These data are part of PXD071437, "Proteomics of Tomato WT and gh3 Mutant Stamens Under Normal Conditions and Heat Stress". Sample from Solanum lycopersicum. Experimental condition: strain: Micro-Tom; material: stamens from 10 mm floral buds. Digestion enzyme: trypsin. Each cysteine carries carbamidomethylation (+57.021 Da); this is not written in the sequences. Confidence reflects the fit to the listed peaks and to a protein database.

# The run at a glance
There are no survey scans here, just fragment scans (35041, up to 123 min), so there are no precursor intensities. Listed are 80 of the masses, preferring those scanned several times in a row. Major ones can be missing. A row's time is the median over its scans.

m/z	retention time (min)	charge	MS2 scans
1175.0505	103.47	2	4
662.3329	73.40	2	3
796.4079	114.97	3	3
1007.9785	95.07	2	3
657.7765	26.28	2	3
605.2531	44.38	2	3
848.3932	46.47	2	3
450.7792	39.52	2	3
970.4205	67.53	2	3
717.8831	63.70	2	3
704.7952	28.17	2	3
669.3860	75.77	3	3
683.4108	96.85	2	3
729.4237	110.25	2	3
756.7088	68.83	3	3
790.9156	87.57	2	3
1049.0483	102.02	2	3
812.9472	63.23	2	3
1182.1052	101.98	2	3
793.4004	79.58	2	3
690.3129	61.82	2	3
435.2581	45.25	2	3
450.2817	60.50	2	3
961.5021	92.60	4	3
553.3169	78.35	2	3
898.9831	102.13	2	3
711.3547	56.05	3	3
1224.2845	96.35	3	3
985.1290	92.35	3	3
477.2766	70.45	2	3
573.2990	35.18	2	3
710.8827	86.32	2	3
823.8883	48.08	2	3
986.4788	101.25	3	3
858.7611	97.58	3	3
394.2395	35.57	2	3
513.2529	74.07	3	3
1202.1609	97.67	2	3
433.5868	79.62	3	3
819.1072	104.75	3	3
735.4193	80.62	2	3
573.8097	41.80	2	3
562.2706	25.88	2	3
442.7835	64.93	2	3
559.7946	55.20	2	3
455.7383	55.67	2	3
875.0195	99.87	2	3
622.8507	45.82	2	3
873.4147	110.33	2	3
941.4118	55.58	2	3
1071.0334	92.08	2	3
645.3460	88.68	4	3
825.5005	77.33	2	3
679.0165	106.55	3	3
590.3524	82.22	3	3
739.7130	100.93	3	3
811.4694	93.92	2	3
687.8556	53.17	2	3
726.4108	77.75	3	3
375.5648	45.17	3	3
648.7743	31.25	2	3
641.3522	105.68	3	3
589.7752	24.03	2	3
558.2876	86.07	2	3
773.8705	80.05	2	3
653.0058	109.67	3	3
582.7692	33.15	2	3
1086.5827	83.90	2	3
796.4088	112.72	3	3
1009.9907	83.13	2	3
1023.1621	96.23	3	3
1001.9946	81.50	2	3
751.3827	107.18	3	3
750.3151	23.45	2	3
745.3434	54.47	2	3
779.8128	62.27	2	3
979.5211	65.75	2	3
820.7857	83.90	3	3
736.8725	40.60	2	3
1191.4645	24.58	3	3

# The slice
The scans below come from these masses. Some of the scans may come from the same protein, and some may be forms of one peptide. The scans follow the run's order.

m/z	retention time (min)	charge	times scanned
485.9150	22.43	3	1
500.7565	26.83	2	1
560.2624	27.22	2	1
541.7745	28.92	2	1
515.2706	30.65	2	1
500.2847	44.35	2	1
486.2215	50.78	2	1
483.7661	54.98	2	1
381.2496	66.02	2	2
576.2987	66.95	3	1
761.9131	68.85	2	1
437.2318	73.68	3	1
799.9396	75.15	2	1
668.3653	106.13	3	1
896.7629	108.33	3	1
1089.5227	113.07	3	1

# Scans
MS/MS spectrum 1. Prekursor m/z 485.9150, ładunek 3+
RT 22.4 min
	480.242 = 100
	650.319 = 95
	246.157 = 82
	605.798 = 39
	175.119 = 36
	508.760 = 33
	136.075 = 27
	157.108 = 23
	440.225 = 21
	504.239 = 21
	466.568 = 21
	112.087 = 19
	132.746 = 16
Peaks accounted for: {"y1": 175.119, "y2": 246.157, "y4": 504.239, "y8^2": 508.760, "y11^2": 650.319, "b4": 440.225, "b10^2": 605.798, "y1-H2O": 157.108, "precursor-NH3^3": 480.242, "R-NH3 immonium": 112.087}
Putative IDs: {"RPADENIREEAR": "90%"}
Source protein: threonine synthase (LOC101244777, A0A3Q7GY29)

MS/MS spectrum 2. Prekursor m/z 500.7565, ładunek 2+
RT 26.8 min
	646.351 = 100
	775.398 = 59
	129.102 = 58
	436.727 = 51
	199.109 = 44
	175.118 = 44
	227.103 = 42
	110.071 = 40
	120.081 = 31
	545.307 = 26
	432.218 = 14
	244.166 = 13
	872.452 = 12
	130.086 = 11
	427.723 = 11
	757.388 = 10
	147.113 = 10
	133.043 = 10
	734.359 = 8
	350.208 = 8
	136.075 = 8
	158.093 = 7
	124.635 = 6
Peaks accounted for: {"y1": 175.118, "y3": 432.218, "y4": 545.307, "y5": 646.351, "y6": 775.398, "y7": 872.452, "y7^2": 436.727, "y1-NH3": 158.093, "y6-H2O": 757.388, "y7-H2O^2": 427.723, "PE-CO internal": 199.109, "PE internal": 227.103}
Putative IDs: {"GAPETIQER": "99%"}
Source protein: Cation-transporting ATPase (LOC101249766, A0A3Q7EN12)

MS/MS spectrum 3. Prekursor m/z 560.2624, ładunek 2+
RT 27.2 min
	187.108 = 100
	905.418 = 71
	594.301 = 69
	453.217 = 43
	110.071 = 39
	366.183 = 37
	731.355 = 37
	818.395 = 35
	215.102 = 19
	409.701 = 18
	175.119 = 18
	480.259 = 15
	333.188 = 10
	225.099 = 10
Peaks accounted for: {"y1": 175.119, "y3": 333.188, "y4": 480.259, "y5": 594.301, "y6": 731.355, "y6^2": 366.183, "y7": 818.395, "y7^2": 409.701, "y8": 905.418, "y8^2": 453.217, "b2": 215.102, "a2": 187.108, "SH internal": 225.099, "H immonium": 110.071}
Putative IDs: {"DVSSHNFSAR": "99%"}
Source protein: threonine synthase (LOC101244777, A0A3Q7GY29)

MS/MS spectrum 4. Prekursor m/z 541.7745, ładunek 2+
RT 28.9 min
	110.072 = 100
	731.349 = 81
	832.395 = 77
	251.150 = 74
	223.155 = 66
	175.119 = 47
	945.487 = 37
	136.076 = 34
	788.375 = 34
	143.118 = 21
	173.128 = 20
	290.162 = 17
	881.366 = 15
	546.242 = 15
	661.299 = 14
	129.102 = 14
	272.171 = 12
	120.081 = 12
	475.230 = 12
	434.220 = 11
Peaks accounted for: {"y1": 175.119, "y3": 434.220, "y6": 731.349, "y7": 832.395, "y8": 945.487, "b2": 251.150, "y4-NH3": 546.242, "a2": 223.155, "H immonium": 110.072}
Putative IDs: {"HLTPAEMQR": "99%"}
Source protein: Cation-transporting ATPase (LOC101249766, A0A3Q7EN12)

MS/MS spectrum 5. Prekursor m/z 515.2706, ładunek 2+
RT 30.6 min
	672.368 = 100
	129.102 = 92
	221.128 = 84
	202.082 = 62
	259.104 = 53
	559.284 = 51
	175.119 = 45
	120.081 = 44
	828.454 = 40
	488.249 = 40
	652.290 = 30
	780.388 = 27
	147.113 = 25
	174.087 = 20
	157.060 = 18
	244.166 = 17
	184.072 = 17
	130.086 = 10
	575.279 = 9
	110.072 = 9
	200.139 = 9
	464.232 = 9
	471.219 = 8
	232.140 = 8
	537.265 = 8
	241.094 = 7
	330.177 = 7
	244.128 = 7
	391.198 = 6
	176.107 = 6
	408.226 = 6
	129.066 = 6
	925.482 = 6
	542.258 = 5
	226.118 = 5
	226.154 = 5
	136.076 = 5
Peaks accounted for: {"y1": 175.119, "y3": 391.198, "y4": 488.249, "y5": 559.284, "y6": 672.368, "y8": 828.454, "b2": 202.082, "b3": 259.104, "y4-NH3": 471.219, "y5-NH3": 542.258, "b2-H2O": 184.072, "b3-H2O": 241.094, "a2": 174.087, "SGV-H2O internal": 226.118, "SGV internal": 244.128}
Putative IDs: {"NSGVIAPTDR": "99%"}
Source protein: a variant or close relative of threonine synthase (LOC101244777, A0A3Q7GY29)
Likely co-fragmented peptide: TFKDENFK/2 at m/z 514.76, with y1 147.113, y3 408.226, y4 537.265, y5 652.290, y6 780.388

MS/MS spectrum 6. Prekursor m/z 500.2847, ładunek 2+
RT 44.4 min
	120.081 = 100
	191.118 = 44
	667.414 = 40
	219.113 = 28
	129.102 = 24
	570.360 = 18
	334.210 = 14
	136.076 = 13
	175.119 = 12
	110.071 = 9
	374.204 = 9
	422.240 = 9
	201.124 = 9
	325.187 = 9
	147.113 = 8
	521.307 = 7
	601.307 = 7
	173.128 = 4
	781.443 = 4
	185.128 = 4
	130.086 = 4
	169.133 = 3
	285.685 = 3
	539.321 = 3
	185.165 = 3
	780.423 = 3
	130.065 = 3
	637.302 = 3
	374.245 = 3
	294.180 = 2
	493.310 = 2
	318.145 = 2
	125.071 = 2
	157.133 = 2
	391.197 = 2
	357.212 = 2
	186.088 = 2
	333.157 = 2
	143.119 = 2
Peaks accounted for: {"y1": 147.113, "y5": 570.360, "y5^2": 285.685, "y6": 667.414, "y6^2": 334.210, "b2": 219.113, "b3": 333.157, "y1-H2O": 129.102, "y1-NH3": 130.086, "y3-NH3": 357.212, "a2": 191.118, "AN internal": 186.088, "PPV internal": 294.180, "PVQ internal": 325.187, "PPVQ internal": 422.240, "PPVQV internal": 521.307, "F immonium": 120.081}
Putative IDs: {"FANPPVQVK": "99%"}
Source protein: threonine synthase (LOC101244777, A0A3Q7GY29)

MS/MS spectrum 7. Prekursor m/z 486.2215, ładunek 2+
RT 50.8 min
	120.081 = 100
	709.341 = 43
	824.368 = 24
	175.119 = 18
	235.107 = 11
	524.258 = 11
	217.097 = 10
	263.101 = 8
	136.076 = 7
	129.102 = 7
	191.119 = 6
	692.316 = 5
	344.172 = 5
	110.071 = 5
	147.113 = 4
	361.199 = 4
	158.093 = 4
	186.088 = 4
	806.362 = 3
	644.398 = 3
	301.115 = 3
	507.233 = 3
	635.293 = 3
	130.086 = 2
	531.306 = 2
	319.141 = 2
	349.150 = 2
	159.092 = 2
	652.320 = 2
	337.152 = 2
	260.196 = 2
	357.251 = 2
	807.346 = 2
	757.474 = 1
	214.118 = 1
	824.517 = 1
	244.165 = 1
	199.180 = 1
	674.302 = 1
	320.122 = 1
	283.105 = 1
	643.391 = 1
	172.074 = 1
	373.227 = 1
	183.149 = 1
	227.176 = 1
Peaks accounted for: {"y1": 175.119, "y2": 361.199, "y3": 524.258, "y4": 652.320, "y5": 709.341, "y6": 824.368, "b2": 263.101, "b3": 320.122, "y1-NH3": 158.093, "y2-NH3": 344.172, "y3-NH3": 507.233, "y4-NH3": 635.293, "y5-NH3": 692.316, "y6-H2O": 806.362, "y6-NH3": 807.346, "a2": 235.107, "GQ internal": 186.088, "DGQ internal": 301.115, "GQY internal": 349.150, "F immonium": 120.081, "Y immonium": 136.076, "W immonium": 159.092}
Putative IDs: {"FDGQYWR": "99%"}
Source protein: threonine synthase (LOC101244777, A0A3Q7GY29)

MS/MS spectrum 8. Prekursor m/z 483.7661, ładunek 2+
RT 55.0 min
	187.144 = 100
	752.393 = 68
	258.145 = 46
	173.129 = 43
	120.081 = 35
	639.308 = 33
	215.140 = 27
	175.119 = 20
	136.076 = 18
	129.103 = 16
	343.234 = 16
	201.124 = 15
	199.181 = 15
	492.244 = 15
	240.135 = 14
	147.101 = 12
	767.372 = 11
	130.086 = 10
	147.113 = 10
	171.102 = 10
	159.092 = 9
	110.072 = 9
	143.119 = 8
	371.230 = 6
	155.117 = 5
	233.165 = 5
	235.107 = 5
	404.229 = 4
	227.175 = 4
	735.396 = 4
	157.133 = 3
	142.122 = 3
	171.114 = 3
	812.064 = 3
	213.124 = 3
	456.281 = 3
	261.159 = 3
Peaks accounted for: {"y1": 175.119, "y4": 492.244, "y5": 639.308, "y6": 752.393, "b2": 215.140, "a2": 187.144, "IL-CO internal": 199.181, "IL internal": 227.175, "LF-CO internal": 233.165, "FS internal": 235.107, "LF internal": 261.159, "F immonium": 120.081}
Putative IDs: {"TILFSTER": "95%"}
Source protein: Cation-transporting ATPase (LOC101249766, A0A3Q7EN12)

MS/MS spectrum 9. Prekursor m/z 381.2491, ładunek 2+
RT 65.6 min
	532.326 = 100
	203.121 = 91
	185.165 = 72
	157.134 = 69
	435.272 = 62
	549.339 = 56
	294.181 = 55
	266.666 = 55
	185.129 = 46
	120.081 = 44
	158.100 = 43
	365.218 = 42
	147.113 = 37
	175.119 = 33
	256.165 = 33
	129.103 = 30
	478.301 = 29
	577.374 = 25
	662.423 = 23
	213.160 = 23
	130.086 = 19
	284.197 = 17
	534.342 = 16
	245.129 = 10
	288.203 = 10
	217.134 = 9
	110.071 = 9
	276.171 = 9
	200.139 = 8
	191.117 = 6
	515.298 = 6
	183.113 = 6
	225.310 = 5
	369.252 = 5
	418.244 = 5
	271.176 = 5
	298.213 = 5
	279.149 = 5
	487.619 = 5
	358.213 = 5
Peaks accounted for: {"y1": 147.113, "y2": 294.181, "y3": 365.218, "y4": 478.301, "y5": 549.339, "y6": 662.423, "b2": 213.160, "b3": 284.197, "y1-H2O": 129.103, "y1-NH3": 130.086, "y2-H2O": 276.171, "a2": 185.165, "ALA internal": 256.165, "LAL internal": 298.213, "LALA internal": 369.252, "F immonium": 120.081}
Putative IDs: {"VLALAFK": "98%"}
Source protein: Cation-transporting ATPase (LOC101249766, A0A3Q7EN12)

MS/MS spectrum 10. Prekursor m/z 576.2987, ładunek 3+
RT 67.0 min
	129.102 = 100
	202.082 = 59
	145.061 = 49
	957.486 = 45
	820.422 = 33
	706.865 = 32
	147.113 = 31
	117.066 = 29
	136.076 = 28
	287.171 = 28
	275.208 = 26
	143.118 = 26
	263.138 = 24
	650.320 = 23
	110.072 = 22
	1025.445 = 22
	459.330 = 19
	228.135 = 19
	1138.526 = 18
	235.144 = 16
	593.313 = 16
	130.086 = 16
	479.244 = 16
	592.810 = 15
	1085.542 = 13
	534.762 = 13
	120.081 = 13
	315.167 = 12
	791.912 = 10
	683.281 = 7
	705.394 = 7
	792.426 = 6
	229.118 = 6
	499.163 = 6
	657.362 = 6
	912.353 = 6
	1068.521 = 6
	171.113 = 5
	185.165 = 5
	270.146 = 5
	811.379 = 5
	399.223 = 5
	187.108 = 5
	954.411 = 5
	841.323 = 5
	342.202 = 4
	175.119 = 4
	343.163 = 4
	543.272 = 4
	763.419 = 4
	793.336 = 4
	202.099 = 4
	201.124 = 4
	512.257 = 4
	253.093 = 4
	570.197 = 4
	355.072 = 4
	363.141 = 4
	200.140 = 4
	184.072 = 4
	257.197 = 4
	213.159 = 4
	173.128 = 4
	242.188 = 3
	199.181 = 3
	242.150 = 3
Peaks accounted for: {"y1": 147.113, "y2": 275.208, "y4": 459.330, "y6": 705.394, "y7": 820.422, "y8": 957.486, "y8^2": 479.244, "y9": 1085.542, "y10^2": 592.810, "y11^2": 650.320, "y12^2": 706.865, "y14^2": 791.912, "b2": 145.061, "b3": 202.082, "b4": 315.167, "b6": 543.272, "y1-H2O": 129.102, "y1-NH3": 130.086, "y2-H2O": 257.197, "y9-NH3": 1068.521, "y9-NH3^2": 534.762, "b3-H2O": 184.072, "a2": 117.066, "a4": 287.171, "GL-CO internal": 143.118, "GL internal": 171.113, "VQ-CO internal": 200.140, "LD-CO internal": 201.124, "VQ internal": 228.135, "LD internal": 229.118, "LK internal": 242.188, "HD internal": 253.093, "LLD internal": 342.202, "DVQ internal": 343.163, "GLLD internal": 399.223, "HDMD internal": 499.163, "H immonium": 110.072, "y10^2 isotope": 593.313}
Putative IDs: {"SGGLLDVQHDMDALKK": "99%"}
Source protein: threonine synthase (LOC101244777, A0A3Q7GY29)

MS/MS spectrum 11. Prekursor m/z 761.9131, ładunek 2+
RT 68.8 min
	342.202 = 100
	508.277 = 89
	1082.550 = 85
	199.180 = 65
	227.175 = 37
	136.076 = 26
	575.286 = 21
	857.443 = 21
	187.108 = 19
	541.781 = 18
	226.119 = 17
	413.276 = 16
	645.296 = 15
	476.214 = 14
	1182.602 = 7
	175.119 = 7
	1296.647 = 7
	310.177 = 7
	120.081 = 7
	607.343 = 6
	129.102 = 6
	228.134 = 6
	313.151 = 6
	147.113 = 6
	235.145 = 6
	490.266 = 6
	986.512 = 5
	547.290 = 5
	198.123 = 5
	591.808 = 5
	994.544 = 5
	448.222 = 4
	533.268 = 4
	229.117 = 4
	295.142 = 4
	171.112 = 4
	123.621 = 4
Peaks accounted for: {"y1": 147.113, "y2": 310.177, "y4": 508.277, "y5": 607.343, "y7": 857.443, "y9": 1082.550, "y9^2": 541.781, "y11": 1296.647, "b2": 227.175, "b3": 342.202, "y1-H2O": 129.102, "y4-H2O": 490.266, "y9-NH3^2": 533.268, "a2": 199.180, "PQ-CO internal": 198.123, "PQ internal": 226.119, "ID internal": 229.117, "PQS-H2O internal": 295.142, "PQS internal": 313.151, "PQSY internal": 476.214, "PQSYV internal": 575.286, "Y immonium": 136.076}
Putative IDs: {"LIDVPQSYVPTYK": "99%"}
Source protein: Cation-transporting ATPase (LOC101249766, A0A3Q7EN12)

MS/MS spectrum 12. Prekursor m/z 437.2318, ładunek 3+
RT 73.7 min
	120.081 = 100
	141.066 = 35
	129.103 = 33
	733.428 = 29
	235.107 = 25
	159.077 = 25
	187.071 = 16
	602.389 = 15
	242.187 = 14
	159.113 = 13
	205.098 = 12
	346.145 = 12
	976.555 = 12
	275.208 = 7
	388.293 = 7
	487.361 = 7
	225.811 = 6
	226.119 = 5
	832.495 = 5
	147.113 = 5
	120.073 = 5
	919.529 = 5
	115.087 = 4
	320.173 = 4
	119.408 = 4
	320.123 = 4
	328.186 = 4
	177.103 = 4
Peaks accounted for: {"y1": 147.113, "y2": 275.208, "y3": 388.293, "y4": 487.361, "y5": 602.389, "y6": 733.428, "y7": 832.495, "y8": 919.529, "y9": 976.555, "b2": 187.071, "y1-H2O": 129.103, "a2": 159.077, "FG-CO internal": 177.103, "FG internal": 205.098, "LK internal": 242.187, "DFG internal": 320.123, "DVL internal": 328.186, "VMD internal": 346.145, "F immonium": 120.081}
Putative IDs: {"ADFGSVMDVLKK": "99%"}
Source protein: threonine synthase (LOC101244777, A0A3Q7GY29)

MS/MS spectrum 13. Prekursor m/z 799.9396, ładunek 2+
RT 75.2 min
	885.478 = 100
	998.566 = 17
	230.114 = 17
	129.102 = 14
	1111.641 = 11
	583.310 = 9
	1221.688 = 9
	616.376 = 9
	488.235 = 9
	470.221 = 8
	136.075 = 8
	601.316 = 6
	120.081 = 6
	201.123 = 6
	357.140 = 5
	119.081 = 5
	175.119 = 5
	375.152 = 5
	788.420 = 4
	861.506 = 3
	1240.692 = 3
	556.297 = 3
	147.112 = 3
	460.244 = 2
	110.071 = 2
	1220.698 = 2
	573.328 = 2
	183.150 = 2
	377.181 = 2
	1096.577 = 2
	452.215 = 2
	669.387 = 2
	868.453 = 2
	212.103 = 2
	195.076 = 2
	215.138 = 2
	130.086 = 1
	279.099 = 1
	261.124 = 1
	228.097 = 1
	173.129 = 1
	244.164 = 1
Peaks accounted for: {"y1": 175.119, "y6": 616.376, "y8": 788.420, "y9": 885.478, "y10": 998.566, "y11": 1111.641, "y12": 1240.692, "b2": 201.123, "b5": 488.235, "b6": 601.316, "y9-NH3": 868.453, "b5-H2O": 470.221, "b6-H2O": 583.310, "a2": 173.129, "SGTE internal": 375.152}
Putative IDs: {"LSGTELLPGDVVSVGR": "99%"}
Source protein: Cation-transporting ATPase (LOC101249766, A0A3Q7EN12)

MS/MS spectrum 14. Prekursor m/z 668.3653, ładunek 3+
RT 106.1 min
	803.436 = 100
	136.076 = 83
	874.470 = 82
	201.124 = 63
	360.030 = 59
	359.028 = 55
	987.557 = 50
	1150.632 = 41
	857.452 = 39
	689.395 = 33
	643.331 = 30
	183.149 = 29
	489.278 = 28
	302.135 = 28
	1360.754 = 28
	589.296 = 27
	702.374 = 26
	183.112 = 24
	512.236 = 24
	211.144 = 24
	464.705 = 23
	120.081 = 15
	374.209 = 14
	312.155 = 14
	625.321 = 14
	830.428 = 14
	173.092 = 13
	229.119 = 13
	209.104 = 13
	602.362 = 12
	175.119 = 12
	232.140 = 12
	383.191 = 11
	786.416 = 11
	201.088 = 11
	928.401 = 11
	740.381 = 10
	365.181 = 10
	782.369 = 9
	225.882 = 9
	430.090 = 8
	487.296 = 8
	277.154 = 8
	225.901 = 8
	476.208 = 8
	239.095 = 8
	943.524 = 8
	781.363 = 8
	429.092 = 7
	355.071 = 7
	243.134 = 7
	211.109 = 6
Peaks accounted for: {"y1": 175.119, "y4": 489.278, "y5": 602.362, "y6": 689.395, "y7": 803.436, "y8": 874.470, "y9": 987.557, "y12": 1360.754, "b2": 229.119, "b6": 643.331, "b7": 740.381, "y7-NH3": 786.416, "y8-NH3": 857.452, "b2-H2O": 211.109, "b3-H2O": 312.155, "b4-H2O": 383.191, "b5-H2O": 512.236, "b6-H2O": 625.321, "a2": 201.124, "TA internal": 173.092, "LP-CO internal": 183.149, "AE internal": 201.088, "LP internal": 211.144, "EL internal": 243.134, "IY internal": 277.154, "TAE internal": 302.135, "PIY internal": 374.209, "Y immonium": 136.076}
Putative IDs: {"EVTAELPIYLANSLNSLR": "99%"}
Source protein: threonine synthase (LOC101244777, A0A3Q7GY29)

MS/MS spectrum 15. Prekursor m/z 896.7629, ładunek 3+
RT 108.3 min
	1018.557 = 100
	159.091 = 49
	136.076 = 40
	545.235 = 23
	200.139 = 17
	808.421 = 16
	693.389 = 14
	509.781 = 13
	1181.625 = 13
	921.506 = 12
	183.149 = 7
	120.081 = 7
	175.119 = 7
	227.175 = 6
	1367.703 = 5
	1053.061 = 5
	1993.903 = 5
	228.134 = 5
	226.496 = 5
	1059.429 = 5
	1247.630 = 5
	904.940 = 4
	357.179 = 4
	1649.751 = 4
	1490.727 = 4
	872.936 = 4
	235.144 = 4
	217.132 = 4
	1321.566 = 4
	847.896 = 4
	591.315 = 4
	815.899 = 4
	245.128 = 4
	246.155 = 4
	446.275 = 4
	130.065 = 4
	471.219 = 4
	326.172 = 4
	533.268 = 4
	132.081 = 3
Peaks accounted for: {"y1": 175.119, "y5": 693.389, "y6": 808.421, "y7": 921.506, "y8": 1018.557, "y8^2": 509.781, "y9": 1181.625, "y9^2": 591.315, "y10": 1367.703, "b12": 1321.566, "b2-H2O": 245.128, "a2": 235.144, "II internal": 227.175, "PLD internal": 326.172, "PFNAD internal": 545.235, "F immonium": 120.081, "Y immonium": 136.076, "W immonium": 159.091}
Putative IDs: {"YVPFNADPNSSEWYPLDEIIYR": "90%"}
Source protein: threonine synthase (LOC101244777, A0A3Q7GY29)

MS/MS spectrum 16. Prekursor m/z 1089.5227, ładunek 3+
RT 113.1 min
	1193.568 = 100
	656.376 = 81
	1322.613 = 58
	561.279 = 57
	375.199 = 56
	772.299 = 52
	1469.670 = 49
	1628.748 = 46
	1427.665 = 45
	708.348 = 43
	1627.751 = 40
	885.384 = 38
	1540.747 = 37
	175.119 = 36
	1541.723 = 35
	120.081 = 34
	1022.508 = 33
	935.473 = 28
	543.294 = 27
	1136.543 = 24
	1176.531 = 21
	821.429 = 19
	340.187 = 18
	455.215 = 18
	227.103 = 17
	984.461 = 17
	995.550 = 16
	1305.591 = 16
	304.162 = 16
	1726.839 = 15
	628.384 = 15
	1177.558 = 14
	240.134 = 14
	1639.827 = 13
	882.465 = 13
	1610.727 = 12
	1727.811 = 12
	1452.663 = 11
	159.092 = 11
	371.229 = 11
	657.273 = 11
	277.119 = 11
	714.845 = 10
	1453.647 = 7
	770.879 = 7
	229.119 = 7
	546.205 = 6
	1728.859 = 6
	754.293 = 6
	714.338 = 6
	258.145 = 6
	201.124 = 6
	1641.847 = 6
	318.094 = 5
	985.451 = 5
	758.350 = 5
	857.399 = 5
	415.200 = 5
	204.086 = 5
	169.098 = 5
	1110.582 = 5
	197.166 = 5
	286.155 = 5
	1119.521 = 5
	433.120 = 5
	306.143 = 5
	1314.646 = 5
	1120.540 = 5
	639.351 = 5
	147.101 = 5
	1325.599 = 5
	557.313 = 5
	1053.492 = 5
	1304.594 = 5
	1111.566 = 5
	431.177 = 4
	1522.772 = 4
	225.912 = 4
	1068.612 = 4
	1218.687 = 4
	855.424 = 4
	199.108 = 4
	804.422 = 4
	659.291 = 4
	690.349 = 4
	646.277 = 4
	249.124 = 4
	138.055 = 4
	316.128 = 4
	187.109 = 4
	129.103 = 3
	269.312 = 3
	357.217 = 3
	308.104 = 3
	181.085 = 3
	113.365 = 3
Peaks accounted for: {"y1": 175.119, "y2": 304.162, "y3": 375.199, "y4": 561.279, "y5": 708.348, "y6": 821.429, "y7": 935.473, "y8": 1022.508, "y9": 1136.543, "y10": 1193.568, "y11": 1322.613, "y12": 1469.670, "y14": 1627.751, "b2": 258.145, "b4": 543.294, "b5": 656.376, "b7": 882.465, "b8": 995.550, "b9": 1110.582, "b12": 1427.665, "b12^2": 714.338, "b13": 1540.747, "b13^2": 770.879, "b14": 1639.827, "b15": 1726.839, "y2-H2O": 286.155, "y9-NH3": 1119.521, "y10-NH3": 1176.531, "y11-H2O": 1304.594, "y11-NH3": 1305.591, "y12-NH3": 1452.663, "y14-NH3": 1610.727, "b2-H2O": 240.134, "b5-NH3": 639.351, "b15-NH3^2": 855.424, "a5": 628.384, "VS-H2O internal": 169.098, "VS internal": 187.109, "PE-CO internal": 199.108, "ID-CO internal": 201.124, "PE internal": 227.103, "ID internal": 229.119, "FE-CO internal": 249.124, "FE internal": 277.119, "SAF internal": 306.143, "EW internal": 316.128, "DSD internal": 318.094, "LPE internal": 340.187, "IVSA internal": 371.229, "EWV internal": 415.200, "IDSD internal": 431.177, "DSDD internal": 433.120, "PEID internal": 455.215, "PEIDSD internal": 657.273, "F immonium": 120.081, "W immonium": 159.092, "b12^2 isotope": 714.845, "y14 isotope": 1628.748}
Putative IDs: {"KEWVLPEIDSDDIVSAFEGNSNLFWAER": "99%"}
Source protein: threonine synthase (LOC101244777, A0A3Q7GY29)

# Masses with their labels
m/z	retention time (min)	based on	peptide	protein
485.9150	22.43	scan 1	RPADENIREEAR	threonine synthase (A0A3Q7GY29)
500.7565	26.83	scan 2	GAPETIQER	Cation-transporting ATPase (A0A3Q7EN12)
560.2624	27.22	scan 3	DVSSHNFSAR	threonine synthase (A0A3Q7GY29)
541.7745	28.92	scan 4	HLTPAEMQR	Cation-transporting ATPase (A0A3Q7EN12)
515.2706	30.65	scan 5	NSGVIAPTDR	a variant or close relative of threonine synthase (A0A3Q7GY29)
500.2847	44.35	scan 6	FANPPVQVK	threonine synthase (A0A3Q7GY29)
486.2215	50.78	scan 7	FDGQYWR	threonine synthase (A0A3Q7GY29)
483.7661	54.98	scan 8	TILFSTER	Cation-transporting ATPase (A0A3Q7EN12)
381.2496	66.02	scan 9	VLALAFK	Cation-transporting ATPase (A0A3Q7EN12)
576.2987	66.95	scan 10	SGGLLDVQHDMDALKK	threonine synthase (A0A3Q7GY29)
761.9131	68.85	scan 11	LIDVPQSYVPTYK	Cation-transporting ATPase (A0A3Q7EN12)
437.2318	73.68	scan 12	ADFGSVMDVLKK	threonine synthase (A0A3Q7GY29)
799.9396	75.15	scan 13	LSGTELLPGDVVSVGR	Cation-transporting ATPase (A0A3Q7EN12)
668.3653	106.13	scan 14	EVTAELPIYLANSLNSLR	threonine synthase (A0A3Q7GY29)
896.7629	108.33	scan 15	YVPFNADPNSSEWYPLDEIIYR	threonine synthase (A0A3Q7GY29)
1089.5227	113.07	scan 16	KEWVLPEIDSDDIVSAFEGNSNLFWAER	threonine synthase (A0A3Q7GY29)

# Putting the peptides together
- Scans 1, 3, 5, 6, 7, 10, 12, 14, 15 and 16: 10 peptides of threonine synthase (LOC101244777, A0A3Q7GY29) or of its close relatives.
- Scans 2, 4, 8, 9, 11 and 13: 6 peptides of Cation-transporting ATPase (LOC101249766, A0A3Q7EN12). These scans cover residues 267-282, 385-392, 605-626, 635-641 and 882-890 of its 1178 residues.